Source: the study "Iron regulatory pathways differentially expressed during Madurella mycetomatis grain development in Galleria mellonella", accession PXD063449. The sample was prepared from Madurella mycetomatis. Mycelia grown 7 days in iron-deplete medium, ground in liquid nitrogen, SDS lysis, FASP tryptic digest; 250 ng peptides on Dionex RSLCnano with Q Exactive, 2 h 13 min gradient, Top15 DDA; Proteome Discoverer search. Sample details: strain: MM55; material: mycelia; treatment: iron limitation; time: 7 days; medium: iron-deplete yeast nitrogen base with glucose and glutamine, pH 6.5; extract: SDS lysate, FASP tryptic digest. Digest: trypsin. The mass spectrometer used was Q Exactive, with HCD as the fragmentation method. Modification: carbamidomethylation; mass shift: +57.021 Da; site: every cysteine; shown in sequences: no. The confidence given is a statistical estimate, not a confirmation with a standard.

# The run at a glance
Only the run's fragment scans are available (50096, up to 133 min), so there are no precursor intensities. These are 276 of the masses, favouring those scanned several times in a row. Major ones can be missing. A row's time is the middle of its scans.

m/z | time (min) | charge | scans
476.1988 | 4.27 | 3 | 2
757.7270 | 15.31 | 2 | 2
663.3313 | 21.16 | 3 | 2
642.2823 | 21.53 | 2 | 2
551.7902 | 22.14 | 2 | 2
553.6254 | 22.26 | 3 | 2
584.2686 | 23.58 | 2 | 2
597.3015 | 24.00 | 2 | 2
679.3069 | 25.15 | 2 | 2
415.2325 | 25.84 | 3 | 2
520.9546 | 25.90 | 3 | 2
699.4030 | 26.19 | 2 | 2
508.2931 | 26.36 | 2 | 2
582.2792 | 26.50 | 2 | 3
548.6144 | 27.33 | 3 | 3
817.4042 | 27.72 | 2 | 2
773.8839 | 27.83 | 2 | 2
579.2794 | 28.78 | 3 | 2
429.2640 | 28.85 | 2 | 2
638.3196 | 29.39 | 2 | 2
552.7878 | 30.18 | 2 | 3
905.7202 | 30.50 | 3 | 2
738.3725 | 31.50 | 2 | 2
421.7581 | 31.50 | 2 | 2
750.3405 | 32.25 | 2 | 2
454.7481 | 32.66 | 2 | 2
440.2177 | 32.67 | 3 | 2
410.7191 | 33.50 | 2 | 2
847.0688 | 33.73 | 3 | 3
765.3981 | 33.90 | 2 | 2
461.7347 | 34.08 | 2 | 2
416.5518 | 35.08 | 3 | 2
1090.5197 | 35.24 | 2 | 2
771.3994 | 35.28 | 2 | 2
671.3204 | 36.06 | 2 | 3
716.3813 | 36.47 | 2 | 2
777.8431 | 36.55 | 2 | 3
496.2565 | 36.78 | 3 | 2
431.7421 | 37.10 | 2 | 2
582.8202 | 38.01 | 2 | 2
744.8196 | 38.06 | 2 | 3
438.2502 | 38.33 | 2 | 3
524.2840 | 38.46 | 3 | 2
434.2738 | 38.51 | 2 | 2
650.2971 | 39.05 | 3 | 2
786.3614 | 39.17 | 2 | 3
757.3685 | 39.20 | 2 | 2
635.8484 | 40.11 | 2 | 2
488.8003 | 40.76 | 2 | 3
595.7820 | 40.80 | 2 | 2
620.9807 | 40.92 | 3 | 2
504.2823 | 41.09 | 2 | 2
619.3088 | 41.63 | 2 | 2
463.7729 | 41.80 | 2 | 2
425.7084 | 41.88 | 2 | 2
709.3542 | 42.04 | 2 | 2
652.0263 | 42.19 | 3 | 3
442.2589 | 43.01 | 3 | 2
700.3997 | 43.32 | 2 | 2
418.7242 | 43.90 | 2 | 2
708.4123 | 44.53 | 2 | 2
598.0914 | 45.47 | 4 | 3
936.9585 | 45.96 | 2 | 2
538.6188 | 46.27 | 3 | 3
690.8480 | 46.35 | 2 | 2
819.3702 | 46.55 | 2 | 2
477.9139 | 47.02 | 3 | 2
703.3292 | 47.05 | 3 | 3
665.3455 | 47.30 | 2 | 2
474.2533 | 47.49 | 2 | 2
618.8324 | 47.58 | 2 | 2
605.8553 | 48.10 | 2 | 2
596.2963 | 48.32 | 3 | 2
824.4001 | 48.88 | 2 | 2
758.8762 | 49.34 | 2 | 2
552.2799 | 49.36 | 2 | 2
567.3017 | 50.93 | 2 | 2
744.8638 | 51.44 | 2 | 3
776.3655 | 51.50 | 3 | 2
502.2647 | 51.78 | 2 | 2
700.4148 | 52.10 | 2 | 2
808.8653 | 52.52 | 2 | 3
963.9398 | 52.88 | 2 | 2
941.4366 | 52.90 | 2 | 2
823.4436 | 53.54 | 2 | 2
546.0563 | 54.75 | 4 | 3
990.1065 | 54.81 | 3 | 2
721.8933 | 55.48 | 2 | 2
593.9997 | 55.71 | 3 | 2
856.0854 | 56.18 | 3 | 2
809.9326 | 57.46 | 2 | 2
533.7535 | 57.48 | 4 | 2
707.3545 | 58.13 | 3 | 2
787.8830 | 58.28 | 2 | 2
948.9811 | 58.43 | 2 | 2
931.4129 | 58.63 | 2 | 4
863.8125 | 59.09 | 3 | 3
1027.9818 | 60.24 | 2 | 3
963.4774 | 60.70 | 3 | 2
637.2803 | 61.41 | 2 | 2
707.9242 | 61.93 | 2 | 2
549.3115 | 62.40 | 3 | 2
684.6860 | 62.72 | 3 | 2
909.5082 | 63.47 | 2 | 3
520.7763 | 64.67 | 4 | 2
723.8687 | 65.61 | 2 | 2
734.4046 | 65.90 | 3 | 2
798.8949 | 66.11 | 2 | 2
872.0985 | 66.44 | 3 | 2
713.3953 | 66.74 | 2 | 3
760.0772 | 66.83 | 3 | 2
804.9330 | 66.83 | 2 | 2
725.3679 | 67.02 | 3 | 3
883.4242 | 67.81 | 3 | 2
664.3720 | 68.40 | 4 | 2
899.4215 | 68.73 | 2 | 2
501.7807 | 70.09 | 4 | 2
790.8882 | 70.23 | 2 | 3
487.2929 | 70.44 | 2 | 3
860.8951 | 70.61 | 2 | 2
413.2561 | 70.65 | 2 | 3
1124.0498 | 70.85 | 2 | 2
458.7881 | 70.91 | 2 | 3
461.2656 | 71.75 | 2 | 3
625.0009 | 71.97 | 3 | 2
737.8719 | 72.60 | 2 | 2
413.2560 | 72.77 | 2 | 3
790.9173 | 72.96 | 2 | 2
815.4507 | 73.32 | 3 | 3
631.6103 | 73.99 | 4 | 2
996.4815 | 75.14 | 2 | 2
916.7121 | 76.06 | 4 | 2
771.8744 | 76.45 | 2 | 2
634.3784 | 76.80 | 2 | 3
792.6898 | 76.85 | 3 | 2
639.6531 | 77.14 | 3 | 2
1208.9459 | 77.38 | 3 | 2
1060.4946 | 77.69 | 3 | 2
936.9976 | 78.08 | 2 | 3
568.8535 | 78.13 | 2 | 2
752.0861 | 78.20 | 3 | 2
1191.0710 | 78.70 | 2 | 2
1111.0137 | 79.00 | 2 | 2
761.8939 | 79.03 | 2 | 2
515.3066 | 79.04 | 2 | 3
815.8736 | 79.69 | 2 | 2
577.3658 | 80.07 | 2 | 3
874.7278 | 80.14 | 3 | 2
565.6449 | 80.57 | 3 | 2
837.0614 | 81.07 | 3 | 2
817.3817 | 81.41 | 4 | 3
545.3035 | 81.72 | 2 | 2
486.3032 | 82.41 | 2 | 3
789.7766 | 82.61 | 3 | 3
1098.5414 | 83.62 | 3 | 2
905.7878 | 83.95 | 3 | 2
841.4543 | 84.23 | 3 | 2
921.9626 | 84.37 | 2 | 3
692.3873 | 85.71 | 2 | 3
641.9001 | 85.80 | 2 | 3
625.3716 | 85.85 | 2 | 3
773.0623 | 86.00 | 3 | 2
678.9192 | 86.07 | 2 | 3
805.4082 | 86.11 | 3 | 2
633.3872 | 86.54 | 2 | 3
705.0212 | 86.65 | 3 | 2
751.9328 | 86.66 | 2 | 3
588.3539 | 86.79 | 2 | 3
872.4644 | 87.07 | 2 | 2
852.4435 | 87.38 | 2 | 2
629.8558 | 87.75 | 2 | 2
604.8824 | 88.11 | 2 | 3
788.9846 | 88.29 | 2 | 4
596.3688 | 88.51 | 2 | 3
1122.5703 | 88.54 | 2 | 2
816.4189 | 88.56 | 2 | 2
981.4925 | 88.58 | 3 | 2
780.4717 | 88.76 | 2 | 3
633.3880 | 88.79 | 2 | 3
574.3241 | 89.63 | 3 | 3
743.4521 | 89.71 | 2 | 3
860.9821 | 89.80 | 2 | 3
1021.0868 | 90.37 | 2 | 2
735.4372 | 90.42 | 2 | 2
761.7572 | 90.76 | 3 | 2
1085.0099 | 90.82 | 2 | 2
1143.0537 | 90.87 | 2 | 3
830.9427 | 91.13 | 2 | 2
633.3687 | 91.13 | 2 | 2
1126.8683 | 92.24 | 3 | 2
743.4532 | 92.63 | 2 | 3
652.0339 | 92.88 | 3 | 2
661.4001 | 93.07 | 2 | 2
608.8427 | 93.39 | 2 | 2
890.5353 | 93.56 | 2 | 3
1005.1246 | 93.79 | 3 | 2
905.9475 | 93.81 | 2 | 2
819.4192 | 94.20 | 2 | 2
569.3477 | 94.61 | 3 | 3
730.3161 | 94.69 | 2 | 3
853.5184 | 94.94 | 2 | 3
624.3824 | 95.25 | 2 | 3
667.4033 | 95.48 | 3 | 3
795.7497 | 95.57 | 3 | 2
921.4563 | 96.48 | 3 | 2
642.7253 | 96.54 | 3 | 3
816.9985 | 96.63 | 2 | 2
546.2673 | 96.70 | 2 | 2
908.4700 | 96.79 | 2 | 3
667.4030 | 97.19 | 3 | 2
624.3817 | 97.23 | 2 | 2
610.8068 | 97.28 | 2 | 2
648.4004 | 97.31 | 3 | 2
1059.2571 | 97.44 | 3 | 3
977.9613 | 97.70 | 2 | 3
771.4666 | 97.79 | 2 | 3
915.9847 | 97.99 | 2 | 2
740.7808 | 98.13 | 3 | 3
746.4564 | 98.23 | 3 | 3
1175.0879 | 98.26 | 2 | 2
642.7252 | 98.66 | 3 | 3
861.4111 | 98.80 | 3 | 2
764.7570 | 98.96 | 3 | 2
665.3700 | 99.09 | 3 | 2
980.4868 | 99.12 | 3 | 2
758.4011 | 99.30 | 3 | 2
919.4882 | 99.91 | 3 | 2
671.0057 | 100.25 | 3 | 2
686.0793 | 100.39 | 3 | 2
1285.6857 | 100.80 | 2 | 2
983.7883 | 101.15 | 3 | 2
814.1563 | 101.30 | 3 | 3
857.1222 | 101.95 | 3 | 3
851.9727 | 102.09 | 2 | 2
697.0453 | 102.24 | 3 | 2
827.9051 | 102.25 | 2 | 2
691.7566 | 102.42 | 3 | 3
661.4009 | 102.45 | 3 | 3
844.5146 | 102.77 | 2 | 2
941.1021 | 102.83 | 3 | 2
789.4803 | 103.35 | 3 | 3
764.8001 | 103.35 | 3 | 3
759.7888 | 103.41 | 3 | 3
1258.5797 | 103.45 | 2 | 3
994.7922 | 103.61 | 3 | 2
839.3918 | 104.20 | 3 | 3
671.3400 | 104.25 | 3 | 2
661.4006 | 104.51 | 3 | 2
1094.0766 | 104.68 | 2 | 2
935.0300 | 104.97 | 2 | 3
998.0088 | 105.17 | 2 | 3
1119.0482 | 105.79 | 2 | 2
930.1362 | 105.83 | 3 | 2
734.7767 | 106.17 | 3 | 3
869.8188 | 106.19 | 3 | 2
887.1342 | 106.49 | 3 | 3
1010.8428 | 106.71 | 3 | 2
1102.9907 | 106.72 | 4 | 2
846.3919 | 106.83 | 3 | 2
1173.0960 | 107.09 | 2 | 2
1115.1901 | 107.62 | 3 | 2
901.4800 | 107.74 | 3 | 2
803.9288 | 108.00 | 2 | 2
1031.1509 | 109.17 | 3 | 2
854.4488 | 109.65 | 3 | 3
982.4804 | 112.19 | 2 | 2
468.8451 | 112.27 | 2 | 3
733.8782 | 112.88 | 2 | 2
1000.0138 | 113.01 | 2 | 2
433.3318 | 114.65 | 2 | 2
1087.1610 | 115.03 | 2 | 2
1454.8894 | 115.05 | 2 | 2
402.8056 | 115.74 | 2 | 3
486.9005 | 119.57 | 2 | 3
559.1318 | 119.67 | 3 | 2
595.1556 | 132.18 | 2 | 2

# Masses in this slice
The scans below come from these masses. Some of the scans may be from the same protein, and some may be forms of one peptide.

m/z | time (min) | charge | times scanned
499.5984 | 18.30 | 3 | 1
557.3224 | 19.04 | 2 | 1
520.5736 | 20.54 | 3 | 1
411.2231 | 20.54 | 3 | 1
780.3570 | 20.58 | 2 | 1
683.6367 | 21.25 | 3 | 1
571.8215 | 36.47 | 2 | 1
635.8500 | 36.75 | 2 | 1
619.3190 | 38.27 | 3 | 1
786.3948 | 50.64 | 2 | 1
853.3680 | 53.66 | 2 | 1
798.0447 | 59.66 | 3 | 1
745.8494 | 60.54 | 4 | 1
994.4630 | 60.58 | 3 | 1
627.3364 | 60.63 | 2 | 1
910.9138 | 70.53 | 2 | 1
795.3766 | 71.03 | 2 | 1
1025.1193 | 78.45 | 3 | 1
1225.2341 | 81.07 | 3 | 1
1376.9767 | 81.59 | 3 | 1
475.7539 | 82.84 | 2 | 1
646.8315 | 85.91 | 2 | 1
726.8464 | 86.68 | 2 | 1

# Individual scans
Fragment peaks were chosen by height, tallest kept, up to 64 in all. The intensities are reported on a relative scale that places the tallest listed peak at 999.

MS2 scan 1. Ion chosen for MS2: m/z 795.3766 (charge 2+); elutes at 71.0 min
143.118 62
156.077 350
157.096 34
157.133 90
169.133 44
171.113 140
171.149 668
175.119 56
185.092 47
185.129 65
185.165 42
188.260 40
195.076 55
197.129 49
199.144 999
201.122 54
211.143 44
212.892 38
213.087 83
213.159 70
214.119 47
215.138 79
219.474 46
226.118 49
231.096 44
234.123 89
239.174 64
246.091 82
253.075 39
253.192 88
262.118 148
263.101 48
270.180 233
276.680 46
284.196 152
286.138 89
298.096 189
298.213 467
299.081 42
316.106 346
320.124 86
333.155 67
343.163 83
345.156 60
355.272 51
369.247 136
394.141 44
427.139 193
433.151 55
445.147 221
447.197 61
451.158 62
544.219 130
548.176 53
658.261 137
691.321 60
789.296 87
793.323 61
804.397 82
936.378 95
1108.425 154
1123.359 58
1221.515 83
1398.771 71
ID: VVVAIGDFMNVECH, firm
Ions assigned: 143.118 int. VA-CO | 156.077 y1 | 157.133 int. AI-CO | 171.113 int. VA | 171.149 a2 | 185.129 int. AI | 199.144 b2 | 214.119 int. NV | 246.091 int. MN | 263.101 int. DF | 270.180 int. VVA | 284.196 int. VAI | 286.138 int. IGD | 298.096 y2-H2O | 298.213 b3 | 316.106 y2 | 320.124 int. GDF | 343.163 int. NVE | 369.247 b4 | 394.141 int. DFM | 427.139 y3-H2O | 445.147 y3 | 544.219 y4 | 658.261 y5 | 789.296 y6 | 936.378 y7 | 1108.425 y9 | 1221.515 y10

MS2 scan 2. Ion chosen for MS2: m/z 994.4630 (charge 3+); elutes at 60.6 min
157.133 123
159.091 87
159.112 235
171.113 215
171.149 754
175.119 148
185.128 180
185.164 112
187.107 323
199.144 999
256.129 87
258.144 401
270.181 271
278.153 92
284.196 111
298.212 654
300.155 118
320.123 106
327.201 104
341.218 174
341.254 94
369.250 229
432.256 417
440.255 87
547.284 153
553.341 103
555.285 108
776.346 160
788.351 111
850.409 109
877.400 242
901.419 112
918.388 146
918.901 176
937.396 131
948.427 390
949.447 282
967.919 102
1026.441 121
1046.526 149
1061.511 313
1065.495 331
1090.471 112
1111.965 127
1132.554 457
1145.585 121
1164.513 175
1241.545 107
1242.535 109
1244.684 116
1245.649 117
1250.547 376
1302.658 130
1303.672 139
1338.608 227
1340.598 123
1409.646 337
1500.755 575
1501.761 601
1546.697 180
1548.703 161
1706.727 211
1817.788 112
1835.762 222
ID: VVVAIGDFMNVECHACIGGTSVRDDMK as its M+1 isotope, firm
Ions assigned: 171.149 a2 | 199.144 b2 | 270.181 int. VVA | 278.153 y2 | 284.196 int. VAI | 298.212 b3 | 320.123 int. GDF | 341.218 int. VAIG | 341.254 a4 | 369.250 b4 | 850.409 y7 | 918.388 y16++ | 949.447 b17-H2O++ | 967.919 y17++ | 1046.526 b10 | 1065.495 y10 | 1090.471 y19++ | 1145.585 b11 | 1338.608 y12 | 1409.646 y13 | 1546.697 y14 | 1706.727 y15 | 1817.788 y16-H2O | 1835.762 y16

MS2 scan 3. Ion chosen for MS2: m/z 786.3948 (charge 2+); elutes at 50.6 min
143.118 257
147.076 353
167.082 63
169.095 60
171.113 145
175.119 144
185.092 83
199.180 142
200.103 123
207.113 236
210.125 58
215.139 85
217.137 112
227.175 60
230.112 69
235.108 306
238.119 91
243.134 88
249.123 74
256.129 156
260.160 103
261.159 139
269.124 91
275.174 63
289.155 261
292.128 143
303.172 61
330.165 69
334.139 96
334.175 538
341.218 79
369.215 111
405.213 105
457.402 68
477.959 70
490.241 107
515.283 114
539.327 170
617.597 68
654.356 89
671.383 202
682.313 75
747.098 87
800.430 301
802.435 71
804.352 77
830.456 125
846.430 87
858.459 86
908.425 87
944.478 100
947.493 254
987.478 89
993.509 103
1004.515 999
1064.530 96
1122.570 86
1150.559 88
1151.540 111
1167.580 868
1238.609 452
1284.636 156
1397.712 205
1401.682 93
ID: GIYAYGFERPSAIQ, firm
Ions assigned: 143.118 a2 | 147.076 y1 | 167.082 int. PS-H2O | 171.113 b2 | 185.092 int. PS | 207.113 int. YA-CO | 235.108 int. YA | 238.119 int. PSA-H2O | 243.134 y2-NH3 | 256.129 int. PSA | 260.160 y2 | 292.128 int. AYG | 334.139 int. GFE | 334.175 b3 | 369.215 int. PSAI | 405.213 b4 | 490.241 int. GFER | 515.283 y5 | 654.356 y6-NH3 | 671.383 y6 | 800.430 y7 | 947.493 y8 | 987.478 y9-NH3 | 1004.515 y9 | 1150.559 y10-NH3 | 1167.580 y10 | 1238.609 y11 | 1401.682 y12

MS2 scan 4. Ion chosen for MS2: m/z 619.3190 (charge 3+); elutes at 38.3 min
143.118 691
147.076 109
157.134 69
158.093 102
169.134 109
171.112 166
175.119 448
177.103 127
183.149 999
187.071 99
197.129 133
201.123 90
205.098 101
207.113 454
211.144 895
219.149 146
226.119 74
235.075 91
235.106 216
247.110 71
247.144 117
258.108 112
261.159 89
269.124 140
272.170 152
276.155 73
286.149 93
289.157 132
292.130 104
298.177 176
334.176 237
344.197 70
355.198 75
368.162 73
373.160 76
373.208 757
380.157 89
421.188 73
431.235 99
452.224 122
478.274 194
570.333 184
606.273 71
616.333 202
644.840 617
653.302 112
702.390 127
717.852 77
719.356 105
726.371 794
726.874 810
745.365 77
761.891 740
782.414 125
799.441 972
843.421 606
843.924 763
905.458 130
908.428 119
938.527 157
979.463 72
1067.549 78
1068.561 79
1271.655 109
Compared with scan 3, this peptide measures about 284.16 Da heavier. Recurring here: scan 3's b2 and b3. Shifted by that mass: that scan's y1 to 431.235 (y3 here), y5 to 799.441 (y7 here).
ID: GIYAYGFERPSAIQQR, firm
Ions assigned: 143.118 a2 | 158.093 y1-NH3 | 171.112 b2 | 175.119 y1 | 177.103 int. GF-CO | 205.098 int. GF | 207.113 int. YA-CO | 235.106 int. YA | 286.149 y2-NH3 | 292.130 int. AYG | 334.176 b3 | 368.162 int. YGF | 431.235 y3 | 478.274 y8++ | 616.333 y10++ | 644.840 y11++ | 702.390 y6 | 717.852 y12-NH3++ | 726.371 y12++ | 726.874 y12++ 13C | 761.891 y13++ | 782.414 y7-NH3 | 799.441 y7 | 843.421 y14++ | 843.924 y14++ 13C | 1067.549 y9-NH3 | 1068.561 y9-NH3 13C | 1271.655 y11-NH3

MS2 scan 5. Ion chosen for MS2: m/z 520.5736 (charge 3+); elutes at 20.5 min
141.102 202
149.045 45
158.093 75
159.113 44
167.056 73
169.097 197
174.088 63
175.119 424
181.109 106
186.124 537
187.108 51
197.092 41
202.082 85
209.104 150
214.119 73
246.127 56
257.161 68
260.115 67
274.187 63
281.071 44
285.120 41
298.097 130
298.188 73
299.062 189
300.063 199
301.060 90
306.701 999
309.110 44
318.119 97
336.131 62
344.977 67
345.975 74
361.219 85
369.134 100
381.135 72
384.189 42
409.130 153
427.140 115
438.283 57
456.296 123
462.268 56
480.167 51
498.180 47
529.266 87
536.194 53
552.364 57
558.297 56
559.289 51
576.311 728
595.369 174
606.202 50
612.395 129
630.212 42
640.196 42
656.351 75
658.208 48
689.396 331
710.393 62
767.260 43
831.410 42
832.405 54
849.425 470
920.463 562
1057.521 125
ID: NVECHACIGGTSVR, firm
Ions assigned: 158.093 y1-NH3 | 159.113 int. SV-CO | 169.097 int. SV-H2O | 175.119 y1 | 181.109 int. HA-CO | 186.124 a2 | 187.108 int. SV | 197.092 b2-NH3 | 209.104 int. HA | 214.119 b2 | 257.161 y2-NH3 | 274.187 y2 | 298.097 int. CH | 361.219 y3 | 369.134 int. CHA | 409.130 int. ECH-H2O | 427.140 int. ECH | 462.268 y4 | 498.180 int. ECHA | 529.266 y10++ | 558.297 y6-H2O | 559.289 y6-NH3 | 576.311 y6 | 689.396 y7 | 831.410 y8-H2O | 832.405 y8-NH3 | 849.425 y8 | 920.463 y9 | 1057.521 y10

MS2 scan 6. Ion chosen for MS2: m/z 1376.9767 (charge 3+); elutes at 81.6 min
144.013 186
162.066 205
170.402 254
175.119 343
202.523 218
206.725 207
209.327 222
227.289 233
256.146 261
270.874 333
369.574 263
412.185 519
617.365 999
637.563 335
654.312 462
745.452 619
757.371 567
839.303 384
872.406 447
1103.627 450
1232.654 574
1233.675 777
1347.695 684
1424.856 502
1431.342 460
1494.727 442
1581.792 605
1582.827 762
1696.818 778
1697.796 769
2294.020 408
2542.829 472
ID: (+42.01)-ATDKGLEDVPEGQIESNYDETVDSFDEMNLKSELLR, good
Ions assigned: 175.119 y1 | 412.185 int. PEGQ | 617.365 y5 | 654.312 int. PEGQIE | 745.452 y6 | 757.371 b7 | 872.406 b8 | 1103.627 y9 | 1232.654 y10 | 1347.695 y11 | 1581.792 y13 | 1696.818 y14

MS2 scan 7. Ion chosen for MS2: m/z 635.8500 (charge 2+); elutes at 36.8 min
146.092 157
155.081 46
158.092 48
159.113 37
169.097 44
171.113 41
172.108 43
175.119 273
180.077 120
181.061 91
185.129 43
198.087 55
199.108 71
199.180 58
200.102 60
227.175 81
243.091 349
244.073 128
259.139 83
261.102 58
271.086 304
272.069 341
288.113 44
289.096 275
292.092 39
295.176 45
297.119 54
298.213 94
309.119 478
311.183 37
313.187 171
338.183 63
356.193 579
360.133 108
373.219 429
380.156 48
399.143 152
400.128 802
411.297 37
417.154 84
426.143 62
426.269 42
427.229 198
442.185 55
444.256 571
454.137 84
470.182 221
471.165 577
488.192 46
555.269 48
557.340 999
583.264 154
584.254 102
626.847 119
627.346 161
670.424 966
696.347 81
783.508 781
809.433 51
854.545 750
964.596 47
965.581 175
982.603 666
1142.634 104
ID: QCQALILAPTR, firm
Ions assigned: 158.092 y1-NH3 | 169.097 int. AP | 171.113 int. PT-CO | 172.108 int. QA-CO | 175.119 y1 | 185.129 int. AL | 199.108 int. PT | 199.180 int. LI-CO | 200.102 int. QA | 227.175 int. LI | 259.139 y2-NH3 | 261.102 a2 | 271.086 b2-H2O | 272.069 b2-NH3 | 289.096 b2 | 298.213 int. ALI | 313.187 int. QAL | 356.193 y3-NH3 | 360.133 int. CQA | 373.219 y3 | 399.143 b3-H2O | 400.128 b3-NH3 | 411.297 int. ALIL | 417.154 b3 | 426.269 int. QALI | 427.229 y4-NH3 | 444.256 y4 | 470.182 b4-H2O | 471.165 b4-NH3 | 488.192 b4 | 557.340 y5 | 583.264 b5-H2O | 584.254 b5-NH3 | 626.847 p-H2O++ | 627.346 p-H2O++ 13C | 670.424 y6 | 696.347 b6-H2O | 783.508 y7 | 809.433 b7-H2O | 854.545 y8 | 964.596 y9-H2O | 965.581 y9-NH3 | 982.603 y9 | 1142.634 y10

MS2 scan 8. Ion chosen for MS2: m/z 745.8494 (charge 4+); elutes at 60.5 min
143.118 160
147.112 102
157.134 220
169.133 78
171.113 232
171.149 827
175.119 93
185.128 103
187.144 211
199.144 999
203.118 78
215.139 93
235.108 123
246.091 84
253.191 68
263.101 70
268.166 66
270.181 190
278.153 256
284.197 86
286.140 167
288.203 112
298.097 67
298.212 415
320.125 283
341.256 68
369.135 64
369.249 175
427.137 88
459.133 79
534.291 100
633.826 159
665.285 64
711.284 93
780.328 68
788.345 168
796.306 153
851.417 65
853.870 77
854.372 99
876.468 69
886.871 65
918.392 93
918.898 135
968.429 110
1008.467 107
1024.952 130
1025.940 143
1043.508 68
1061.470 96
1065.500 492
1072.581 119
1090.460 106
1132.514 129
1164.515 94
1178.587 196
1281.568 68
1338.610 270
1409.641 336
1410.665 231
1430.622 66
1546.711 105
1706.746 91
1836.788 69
Compared with scan 1, this peptide measures about 1390.63 Da heavier. Recurring here: scan 1's b2, b3 and b4. Moved by the same mass: that scan's y1 to 1546.711 (y14 here), y2 to 1706.746 (y15 here).
ID: VVVAIGDFMNVECHACIGGTSVRDDMK, firm
Ions assigned: 143.118 int. VA-CO | 147.112 y1 | 157.134 int. AI-CO | 171.113 int. VA | 171.149 a2 | 185.128 int. AI | 199.144 b2 | 235.108 int. DF-CO | 246.091 y4-NH3++ | 263.101 int. DF | 270.181 int. VVA | 278.153 y2 | 284.197 int. VAI | 286.140 int. IGD | 298.097 int. CH | 298.212 b3 | 320.125 int. GDF | 341.256 a4 | 369.135 int. CHA | 369.249 b4 | 427.137 int. ECH | 853.870 y15++ | 854.372 y15++ 13C | 918.392 y16++ | 918.898 y16++ 13C | 1008.467 y9 | 1024.952 y18++ | 1065.500 y10 | 1090.460 y19++ | 1178.587 y11 | 1338.610 y12 | 1409.641 y13 | 1546.711 y14 | 1706.746 y15

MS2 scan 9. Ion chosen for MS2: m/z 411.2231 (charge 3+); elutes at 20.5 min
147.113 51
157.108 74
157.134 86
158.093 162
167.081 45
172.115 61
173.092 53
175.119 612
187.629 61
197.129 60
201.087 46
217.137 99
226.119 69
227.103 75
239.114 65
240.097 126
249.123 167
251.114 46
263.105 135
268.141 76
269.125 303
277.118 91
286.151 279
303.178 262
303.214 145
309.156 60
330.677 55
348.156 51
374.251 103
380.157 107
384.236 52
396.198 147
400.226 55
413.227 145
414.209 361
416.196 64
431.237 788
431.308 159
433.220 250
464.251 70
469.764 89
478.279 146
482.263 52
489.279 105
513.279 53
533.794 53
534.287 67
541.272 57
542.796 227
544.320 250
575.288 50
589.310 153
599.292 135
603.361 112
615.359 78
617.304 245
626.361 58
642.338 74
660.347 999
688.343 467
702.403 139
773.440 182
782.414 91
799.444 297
Relative to scan 4, the neutral mass is about 624.29 Da lighter. Recurring here: that scan's y1, y3, y7 and y8++.
ID: FERPSAIQQR, firm
Ions assigned: 157.108 y1-H2O | 158.093 y1-NH3 | 175.119 y1 | 249.123 a2 | 277.118 b2 | 286.151 y2-NH3 | 303.178 y2 | 309.156 b5++ | 400.226 y7++ | 413.227 y3-H2O | 414.209 y3-NH3 | 416.196 b3-NH3 | 431.237 y3 | 433.220 b3 | 469.764 y8-NH3++ | 478.279 y8++ | 533.794 y9-H2O++ | 534.287 y9-NH3++ | 542.796 y9++ | 544.320 y4 | 589.310 a5 | 599.292 b5-H2O | 615.359 y5 | 617.304 b5 | 660.347 a6 | 688.343 b6 | 782.414 y7-NH3 | 799.444 y7

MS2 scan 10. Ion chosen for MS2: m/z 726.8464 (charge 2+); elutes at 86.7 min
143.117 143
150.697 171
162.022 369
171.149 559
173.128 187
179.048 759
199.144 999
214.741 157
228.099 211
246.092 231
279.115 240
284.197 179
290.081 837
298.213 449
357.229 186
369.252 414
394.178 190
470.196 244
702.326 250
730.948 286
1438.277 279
Against scan 1, the neutral mass is about 137.06 Da lighter. The peaks in common include that scan's b2, b3 and b4. Moved by the same mass: scan 1's y2 to 179.048 (y1 here).
ID: VVVAIGDFMNVEC, good
Ions assigned: 171.149 a2 | 179.048 y1 | 199.144 b2 | 246.092 int. MN | 279.115 int. FM | 284.197 int. VAI | 290.081 y2-H2O | 298.213 b3 | 369.252 b4

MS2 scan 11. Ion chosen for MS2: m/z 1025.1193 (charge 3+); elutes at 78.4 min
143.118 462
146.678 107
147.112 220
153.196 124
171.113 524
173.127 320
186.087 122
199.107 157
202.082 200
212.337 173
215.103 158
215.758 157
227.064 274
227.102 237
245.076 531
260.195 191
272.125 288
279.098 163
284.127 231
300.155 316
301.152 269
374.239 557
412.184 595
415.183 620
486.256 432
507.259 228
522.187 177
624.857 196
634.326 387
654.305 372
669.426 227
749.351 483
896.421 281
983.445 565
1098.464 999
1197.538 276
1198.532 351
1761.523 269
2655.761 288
ID: GLEDVPEGQIESNYDETVDSFDEMNLK, good
Ions assigned: 143.118 a2 | 147.112 y1 | 171.113 b2 | 186.087 int. GQ | 199.107 int. PE-CO | 202.082 int. SN | 215.103 int. DV | 227.064 int. ED-H2O | 227.102 int. PE | 245.076 int. ED | 260.195 y2 | 279.098 int. YD | 300.155 b3 | 374.239 y3 | 412.184 int. PEGQ | 415.183 b4 | 634.326 y5 | 654.305 int. PEGQIE | 749.351 y6 | 896.421 y7 | 983.445 y8 | 1098.464 y9 | 1197.538 y10 | 1198.532 y10 13C

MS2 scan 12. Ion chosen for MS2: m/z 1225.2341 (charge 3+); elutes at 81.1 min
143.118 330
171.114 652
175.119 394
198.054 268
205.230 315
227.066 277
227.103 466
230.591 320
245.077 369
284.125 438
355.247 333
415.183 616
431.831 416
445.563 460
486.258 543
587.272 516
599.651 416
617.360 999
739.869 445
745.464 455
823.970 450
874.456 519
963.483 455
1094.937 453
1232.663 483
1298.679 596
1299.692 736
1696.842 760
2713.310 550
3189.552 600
ID: GLEDVPEGQIESNYDETVDSFDEMNLKSELLR as its M+2 isotope, tentative; else GLEDVPEGQIESN(+0.98)YDETVDSFDEMNLKSELLR as its M+1 isotope, speculative
Ions assigned, taking the likeliest candidate: 143.118 a2 | 171.114 b2 | 175.119 y1 | 284.125 int. PEG | 415.183 b4 | 617.360 y5 | 745.464 y6 | 1232.663 y10 | 1696.842 y14

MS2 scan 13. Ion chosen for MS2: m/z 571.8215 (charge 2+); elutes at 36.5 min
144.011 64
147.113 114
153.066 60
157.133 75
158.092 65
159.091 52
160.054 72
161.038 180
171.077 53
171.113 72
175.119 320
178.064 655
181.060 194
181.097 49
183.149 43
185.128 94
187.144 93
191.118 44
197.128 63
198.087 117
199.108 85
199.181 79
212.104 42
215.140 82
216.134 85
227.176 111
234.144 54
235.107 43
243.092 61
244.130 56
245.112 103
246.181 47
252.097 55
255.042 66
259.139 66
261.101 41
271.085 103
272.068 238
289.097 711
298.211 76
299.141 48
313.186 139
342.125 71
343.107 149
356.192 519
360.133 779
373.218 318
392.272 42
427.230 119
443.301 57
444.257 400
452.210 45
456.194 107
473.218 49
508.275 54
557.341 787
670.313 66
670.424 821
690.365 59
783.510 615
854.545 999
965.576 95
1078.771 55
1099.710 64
Against scan 7, the neutral mass is about 128.06 Da lighter. Recurring here: that scan's y1, y3, y4, y5, y6, y7 and y8. Moved by the same mass: scan 7's b3 to 289.097 (b2 here), b4 to 360.133 (b3 here).
ID: CQALILAPTR, firm
Ions assigned: 157.133 int. AL-CO | 158.092 y1-NH3 | 171.113 int. PT-CO | 175.119 y1 | 181.097 int. PT-H2O | 185.128 int. AL | 199.108 int. PT | 199.181 int. LI-CO | 227.176 int. LI | 259.139 y2-NH3 | 261.101 a2 | 271.085 b2-H2O | 272.068 b2-NH3 | 289.097 b2 | 298.211 int. ALI | 313.186 int. QAL | 342.125 b3-H2O | 343.107 b3-NH3 | 356.192 y3-NH3 | 360.133 b3 | 373.218 y3 | 427.230 y4-NH3 | 444.257 y4 | 456.194 b4-NH3 | 473.218 b4 | 557.341 y5 | 670.424 y6 | 783.510 y7 | 854.545 y8 | 965.576 y9-NH3

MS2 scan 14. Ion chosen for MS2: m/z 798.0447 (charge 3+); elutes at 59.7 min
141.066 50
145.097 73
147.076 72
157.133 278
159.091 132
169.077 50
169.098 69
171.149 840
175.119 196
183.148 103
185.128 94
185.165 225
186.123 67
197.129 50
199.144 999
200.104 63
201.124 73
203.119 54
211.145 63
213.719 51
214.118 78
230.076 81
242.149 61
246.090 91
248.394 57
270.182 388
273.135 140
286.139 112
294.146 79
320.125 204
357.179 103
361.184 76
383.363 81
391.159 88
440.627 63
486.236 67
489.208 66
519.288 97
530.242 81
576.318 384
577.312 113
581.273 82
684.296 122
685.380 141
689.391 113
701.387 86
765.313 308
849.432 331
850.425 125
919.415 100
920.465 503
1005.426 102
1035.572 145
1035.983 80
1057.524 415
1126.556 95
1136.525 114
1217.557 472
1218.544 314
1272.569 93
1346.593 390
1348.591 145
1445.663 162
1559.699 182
Against scan 5, this peptide measures about 832.41 Da heavier. Shared peaks include that scan's y1, y6, y7, y8, y9 and y10.
ID: VVAIGDFMNVECHACIGGTSVR, firm
Ions assigned: 157.133 int. AI-CO | 171.149 a2 | 175.119 y1 | 185.128 int. AI | 186.123 int. NV-CO | 199.144 b2 | 214.118 int. NV | 242.149 int. AIG | 246.090 int. MN | 270.182 b3 | 286.139 int. IGD | 320.125 int. GDF | 357.179 int. AIGD | 519.288 y5 | 576.318 y6 | 689.391 y7 | 849.432 y8 | 919.415 y16++ | 920.465 y9 | 1005.426 y18++ | 1057.524 y10 | 1217.557 y11 | 1346.593 y12 | 1445.663 y13 | 1559.699 y14

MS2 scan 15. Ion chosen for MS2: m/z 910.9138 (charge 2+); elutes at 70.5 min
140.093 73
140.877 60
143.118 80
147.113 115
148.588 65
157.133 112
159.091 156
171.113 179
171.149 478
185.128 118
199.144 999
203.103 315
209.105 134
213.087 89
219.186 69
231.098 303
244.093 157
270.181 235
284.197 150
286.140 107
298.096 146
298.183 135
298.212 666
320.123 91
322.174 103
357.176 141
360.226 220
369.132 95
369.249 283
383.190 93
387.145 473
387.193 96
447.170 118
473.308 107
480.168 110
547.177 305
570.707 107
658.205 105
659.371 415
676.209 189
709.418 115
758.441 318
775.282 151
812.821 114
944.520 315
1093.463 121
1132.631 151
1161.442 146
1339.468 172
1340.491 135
Compared with scan 1, the neutral mass is about 231.07 Da heavier. Recurring here: that scan's b2, b3 and b4. Shifted by that mass: that scan's y1 to 387.145 (y3 here), y2 to 547.177 (y4 here), y3 to 676.209 (y5 here), y4 to 775.282 (y6 here).
ID: VVVAIGDFMNVECHAC, firm
Ions assigned: 171.149 a2 | 199.144 b2 | 270.181 int. VVA | 284.197 int. VAI | 286.140 int. IGD | 298.212 b3 | 320.123 int. GDF | 357.176 int. AIGD | 369.132 y3-H2O | 369.249 b4 | 387.145 y3 | 547.177 y4 | 658.205 y5-H2O | 676.209 y5 | 775.282 y6 | 1339.468 y11

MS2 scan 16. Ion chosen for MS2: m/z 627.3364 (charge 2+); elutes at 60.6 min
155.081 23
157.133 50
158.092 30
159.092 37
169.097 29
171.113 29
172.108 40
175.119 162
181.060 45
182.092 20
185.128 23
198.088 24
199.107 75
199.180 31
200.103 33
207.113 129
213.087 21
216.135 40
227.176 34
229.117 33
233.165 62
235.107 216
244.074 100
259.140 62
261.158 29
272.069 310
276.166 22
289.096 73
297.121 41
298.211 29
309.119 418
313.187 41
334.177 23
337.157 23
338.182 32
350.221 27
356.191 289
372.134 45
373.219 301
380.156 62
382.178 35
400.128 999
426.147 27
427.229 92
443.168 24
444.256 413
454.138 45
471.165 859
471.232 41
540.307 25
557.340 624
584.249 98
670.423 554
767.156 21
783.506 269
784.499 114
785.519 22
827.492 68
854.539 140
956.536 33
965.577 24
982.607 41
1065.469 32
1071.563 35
Relative to scan 7, the neutral mass is about 17.03 Da lighter. Recurring here: that scan's y1, y3, y4, y5, y6, y7, y8 and y9. Shifted by that mass: scan 7's b2 to 272.069, b3 to 400.128, b4 to 471.165.
ID: (-17.03)-QCQALILAPTR, firm
Ions assigned: 157.133 int. AL-CO | 158.092 y1-NH3 | 169.097 int. AP | 171.113 int. PT-CO | 172.108 int. QA-CO | 175.119 y1 | 185.128 int. AL | 199.107 int. PT | 199.180 int. LI-CO | 200.103 int. QA | 227.176 int. LI | 244.074 a2 | 259.140 y2-NH3 | 272.069 b2 | 276.166 y2 | 289.096 int. CQ | 298.211 int. ALI | 313.187 int. QAL | 356.191 y3-NH3 | 372.134 a3 | 373.219 y3 | 400.128 b3 | 427.229 y4-NH3 | 443.168 a4 | 444.256 y4 | 454.138 b4-NH3 | 471.165 b4 | 557.340 y5 | 584.249 b5 | 670.423 y6 | 783.506 y7 | 854.539 y8 | 965.577 y9-NH3 | 982.607 y9

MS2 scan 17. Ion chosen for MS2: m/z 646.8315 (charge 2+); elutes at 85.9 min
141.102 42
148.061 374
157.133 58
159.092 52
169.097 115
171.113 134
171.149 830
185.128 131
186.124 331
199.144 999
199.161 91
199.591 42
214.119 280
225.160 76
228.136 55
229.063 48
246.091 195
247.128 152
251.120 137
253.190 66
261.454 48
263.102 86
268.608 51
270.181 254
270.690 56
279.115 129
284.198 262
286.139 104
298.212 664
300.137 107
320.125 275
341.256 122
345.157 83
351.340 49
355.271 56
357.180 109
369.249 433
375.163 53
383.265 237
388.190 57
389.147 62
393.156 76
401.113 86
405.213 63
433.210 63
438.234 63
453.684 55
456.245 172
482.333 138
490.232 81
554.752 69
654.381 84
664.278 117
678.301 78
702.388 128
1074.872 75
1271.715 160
Compared with scan 10, this peptide measures about 160.03 Da lighter. Shared peaks include scan 10's b2, b3 and b4.
ID: VVVAIGDFMNVE, firm
Ions assigned: 148.061 y1 | 157.133 int. AI-CO | 171.113 int. VA | 171.149 a2 | 185.128 int. AI | 186.124 int. NV-CO | 199.144 b2 | 214.119 int. NV | 246.091 int. MN | 247.128 y2 | 251.120 int. FM-CO | 263.102 int. DF | 270.181 int. VVA | 279.115 int. FM | 284.198 int. VAI | 286.139 int. IGD | 298.212 b3 | 320.125 int. GDF | 341.256 a4 | 345.157 int. MNV | 369.249 b4 | 383.265 int. VVAI | 393.156 int. FMN | 433.210 int. IGDF | 482.333 b5 | 654.381 b7

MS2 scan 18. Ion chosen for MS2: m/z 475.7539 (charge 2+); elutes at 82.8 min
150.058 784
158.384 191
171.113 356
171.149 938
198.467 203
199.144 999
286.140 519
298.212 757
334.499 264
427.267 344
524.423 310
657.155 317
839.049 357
ID: VVVAIGDFM, tentative
Ions assigned: 150.058 y1 | 171.113 int. VA | 171.149 a2 | 199.144 b2 | 286.140 int. IGD | 298.212 b3

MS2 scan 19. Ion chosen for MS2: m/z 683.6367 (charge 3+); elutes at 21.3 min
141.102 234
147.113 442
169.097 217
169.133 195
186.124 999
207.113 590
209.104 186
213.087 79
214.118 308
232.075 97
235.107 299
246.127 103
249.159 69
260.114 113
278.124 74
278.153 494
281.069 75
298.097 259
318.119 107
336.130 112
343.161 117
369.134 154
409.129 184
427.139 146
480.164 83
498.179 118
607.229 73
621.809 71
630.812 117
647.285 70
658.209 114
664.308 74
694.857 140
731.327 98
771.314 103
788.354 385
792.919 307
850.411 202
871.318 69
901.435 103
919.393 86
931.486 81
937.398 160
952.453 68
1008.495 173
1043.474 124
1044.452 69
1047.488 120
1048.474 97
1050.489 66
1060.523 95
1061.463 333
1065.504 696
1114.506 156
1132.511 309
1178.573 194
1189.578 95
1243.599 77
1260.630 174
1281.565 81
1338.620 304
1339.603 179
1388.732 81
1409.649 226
Against scan 5, the neutral mass is about 489.19 Da heavier. The peaks in common include scan 5's b2. Shifted by that mass: that scan's y1 to 664.308 (y5 here), y3 to 850.411 (y7 here), y6 to 1065.504 (y10 here), y7 to 1178.573 (y11 here), y8 to 1338.620 (y12 here).
ID: NVECHACIGGTSVRDDMK, firm
Ions assigned: 147.113 y1 | 186.124 a2 | 214.118 b2 | 278.153 y2 | 343.161 b3 | 369.134 int. CHA | 409.129 int. ECH-H2O | 427.139 int. ECH | 498.179 int. ECHA | 647.285 y5-NH3 | 664.308 y5 | 850.411 y7 | 871.318 b7 | 1047.488 y10-H2O | 1048.474 y10-NH3 | 1065.504 y10 | 1178.573 y11 | 1338.620 y12 | 1409.649 y13

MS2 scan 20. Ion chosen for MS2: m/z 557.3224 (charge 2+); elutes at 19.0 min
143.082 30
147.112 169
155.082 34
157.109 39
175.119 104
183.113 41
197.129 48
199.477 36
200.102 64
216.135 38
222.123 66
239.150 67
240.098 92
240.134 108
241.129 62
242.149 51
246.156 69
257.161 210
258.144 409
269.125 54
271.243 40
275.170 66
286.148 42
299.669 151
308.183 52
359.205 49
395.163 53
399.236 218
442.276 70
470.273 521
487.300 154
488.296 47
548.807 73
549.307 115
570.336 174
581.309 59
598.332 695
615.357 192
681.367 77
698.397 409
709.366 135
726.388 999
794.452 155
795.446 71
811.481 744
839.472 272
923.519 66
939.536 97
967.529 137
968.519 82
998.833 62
ID: RELAQQIQK, firm
Ions assigned: 147.112 y1 | 200.102 int. AQ | 242.149 int. QI | 257.161 y2-H2O | 258.144 y2-NH3 | 269.125 b2-NH3 | 275.170 y2 | 286.148 b2 | 299.669 b5++ | 399.236 b3 | 442.276 a4 | 470.273 b4 | 548.807 p-NH3++ | 570.336 a5 | 581.309 b5-NH3 | 598.332 b5 | 698.397 a6 | 709.366 b6-NH3 | 726.388 b6 | 811.481 y7-NH3 | 839.472 b7 | 939.536 y8-H2O | 967.529 b8

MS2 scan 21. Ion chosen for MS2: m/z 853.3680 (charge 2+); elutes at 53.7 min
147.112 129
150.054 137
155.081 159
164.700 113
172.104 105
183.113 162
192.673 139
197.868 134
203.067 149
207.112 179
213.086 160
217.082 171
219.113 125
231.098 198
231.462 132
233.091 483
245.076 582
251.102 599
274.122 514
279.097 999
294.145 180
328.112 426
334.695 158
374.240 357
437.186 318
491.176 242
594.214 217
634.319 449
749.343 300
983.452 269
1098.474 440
Against scan 11, this peptide measures about 1367.61 Da lighter. Recurring here: that scan's y1, y3, y5, y6, y8 and y9.
ID: YDETVDSFDEMNLK, firm
Ions assigned: 147.112 y1 | 203.067 int. DS | 213.086 int. ET-H2O | 217.082 int. DE-CO | 231.098 int. ET | 245.076 int. DE | 251.102 a2 | 279.097 b2 | 374.240 y3 | 491.176 b4-H2O | 634.319 y5 | 749.343 y6 | 983.452 y8 | 1098.474 y9

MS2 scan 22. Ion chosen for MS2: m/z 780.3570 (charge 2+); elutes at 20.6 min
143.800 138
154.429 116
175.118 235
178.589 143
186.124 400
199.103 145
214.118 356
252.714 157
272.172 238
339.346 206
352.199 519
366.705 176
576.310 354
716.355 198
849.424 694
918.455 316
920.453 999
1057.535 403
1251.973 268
The same neutral mass as scan 5, in a different charge state and at about the same time. Recurring here: that scan's b2, y1, y6, y8 and y9.
ID: NVECHACIGGTSVR, good
Ions assigned: 175.118 y1 | 186.124 a2 | 214.118 b2 | 576.310 y6 | 849.424 y8 | 920.453 y9

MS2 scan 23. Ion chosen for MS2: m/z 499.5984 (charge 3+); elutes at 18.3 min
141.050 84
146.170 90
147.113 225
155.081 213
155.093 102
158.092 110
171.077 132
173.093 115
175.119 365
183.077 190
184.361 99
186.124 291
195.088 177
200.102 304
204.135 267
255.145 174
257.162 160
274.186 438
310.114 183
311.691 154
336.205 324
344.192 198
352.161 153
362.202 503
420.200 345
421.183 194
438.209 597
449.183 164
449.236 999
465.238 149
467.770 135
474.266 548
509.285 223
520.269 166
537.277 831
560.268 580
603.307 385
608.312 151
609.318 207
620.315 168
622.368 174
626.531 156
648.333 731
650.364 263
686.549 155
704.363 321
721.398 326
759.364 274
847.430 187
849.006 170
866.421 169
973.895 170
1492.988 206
ID: KGHDVIAQAQSGTGK, firm
Ions assigned: 147.113 y1 | 173.093 y4-NH3++ | 186.124 b2 | 195.088 int. GH | 200.102 int. AQ | 204.135 y2 | 310.114 int. GHD | 344.192 y4-H2O | 352.161 int. HDV | 362.202 y4 | 420.200 b4-H2O | 421.183 b4-NH3 | 438.209 b4 | 449.236 y5 | 509.285 a5 | 537.277 b5 | 560.268 y6-NH3 | 622.368 a6 | 648.333 y7 | 650.364 b6 | 704.363 b7-NH3 | 721.398 b7 | 759.364 y8-NH3 | 847.430 y9

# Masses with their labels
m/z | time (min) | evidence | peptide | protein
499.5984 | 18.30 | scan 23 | KGHDVIAQAQSGTGK | ATP-dependent RNA helicase eIF4A (A0A175VR56)
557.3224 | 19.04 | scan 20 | RELAQQIQK | ATP-dependent RNA helicase eIF4A (A0A175VR56)
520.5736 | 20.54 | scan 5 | NVECHACIGGTSVR | ATP-dependent RNA helicase eIF4A (A0A175VR56)
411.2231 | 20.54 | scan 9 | FERPSAIQQR | ATP-dependent RNA helicase eIF4A (A0A175VR56)
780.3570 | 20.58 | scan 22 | NVECHACIGGTSVR | ATP-dependent RNA helicase eIF4A (A0A175VR56)
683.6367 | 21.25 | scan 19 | NVECHACIGGTSVRDDMK | ATP-dependent RNA helicase eIF4A (A0A175VR56)
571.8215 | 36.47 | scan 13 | CQALILAPTR | ATP-dependent RNA helicase eIF4A (A0A175VR56)
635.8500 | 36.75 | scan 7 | QCQALILAPTR | ATP-dependent RNA helicase eIF4A (A0A175VR56)
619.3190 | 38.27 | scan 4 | GIYAYGFERPSAIQQR | ATP-dependent RNA helicase eIF4A (A0A175VR56)
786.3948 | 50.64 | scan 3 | GIYAYGFERPSAIQ | ATP-dependent RNA helicase eIF4A (A0A175VR56)
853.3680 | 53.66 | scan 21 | YDETVDSFDEMNLK | ATP-dependent RNA helicase eIF4A (A0A175VR56)
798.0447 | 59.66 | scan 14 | VVAIGDFMNVECHACIGGTSVR | ATP-dependent RNA helicase eIF4A (A0A175VR56)
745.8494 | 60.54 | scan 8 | VVVAIGDFMNVECHACIGGTSVRDDMK | ATP-dependent RNA helicase eIF4A (A0A175VR56)
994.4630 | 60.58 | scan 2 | VVVAIGDFMNVECHACIGGTSVRDDMK as its M+1 isotope | ATP-dependent RNA helicase eIF4A (A0A175VR56)
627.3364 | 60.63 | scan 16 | (-17.03)-QCQALILAPTR | ATP-dependent RNA helicase eIF4A (A0A175VR56)
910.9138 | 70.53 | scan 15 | VVVAIGDFMNVECHAC | ATP-dependent RNA helicase eIF4A (A0A175VR56)
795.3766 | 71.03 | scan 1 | VVVAIGDFMNVECH | ATP-dependent RNA helicase eIF4A (A0A175VR56)
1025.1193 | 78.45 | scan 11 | GLEDVPEGQIESNYDETVDSFDEMNLK | ATP-dependent RNA helicase eIF4A (A0A175VR56)
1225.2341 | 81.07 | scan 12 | GLEDVPEGQIESNYDETVDSFDEMNLKSELLR as its M+2 isotope (only a guess) | ATP-dependent RNA helicase eIF4A (A0A175VR56), if the peptide is right
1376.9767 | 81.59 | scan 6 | (+42.01)-ATDKGLEDVPEGQIESNYDETVDSFDEMNLKSELLR | ATP-dependent RNA helicase eIF4A (A0A175VR56)
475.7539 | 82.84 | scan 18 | VVVAIGDFM (uncertain) | ATP-dependent RNA helicase eIF4A (A0A175VR56), if the peptide is right
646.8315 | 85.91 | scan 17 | VVVAIGDFMNVE | ATP-dependent RNA helicase eIF4A (A0A175VR56)
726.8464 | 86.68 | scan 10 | VVVAIGDFMNVEC | ATP-dependent RNA helicase eIF4A (A0A175VR56)

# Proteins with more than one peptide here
- Scans 1, 2, 3, 4, 5, 6, 7, 8, 9, 10, 11, 13, 14, 15, 16, 17, 19, 20, 21, 22 and 23: 18 peptides of ATP-dependent RNA helicase eIF4A (MMYC01_208751, A0A175VR56). These scans cover residues 2-53, 60-74 and 92-137 of its 397 residues. Scans 12 and 18 may belong here too.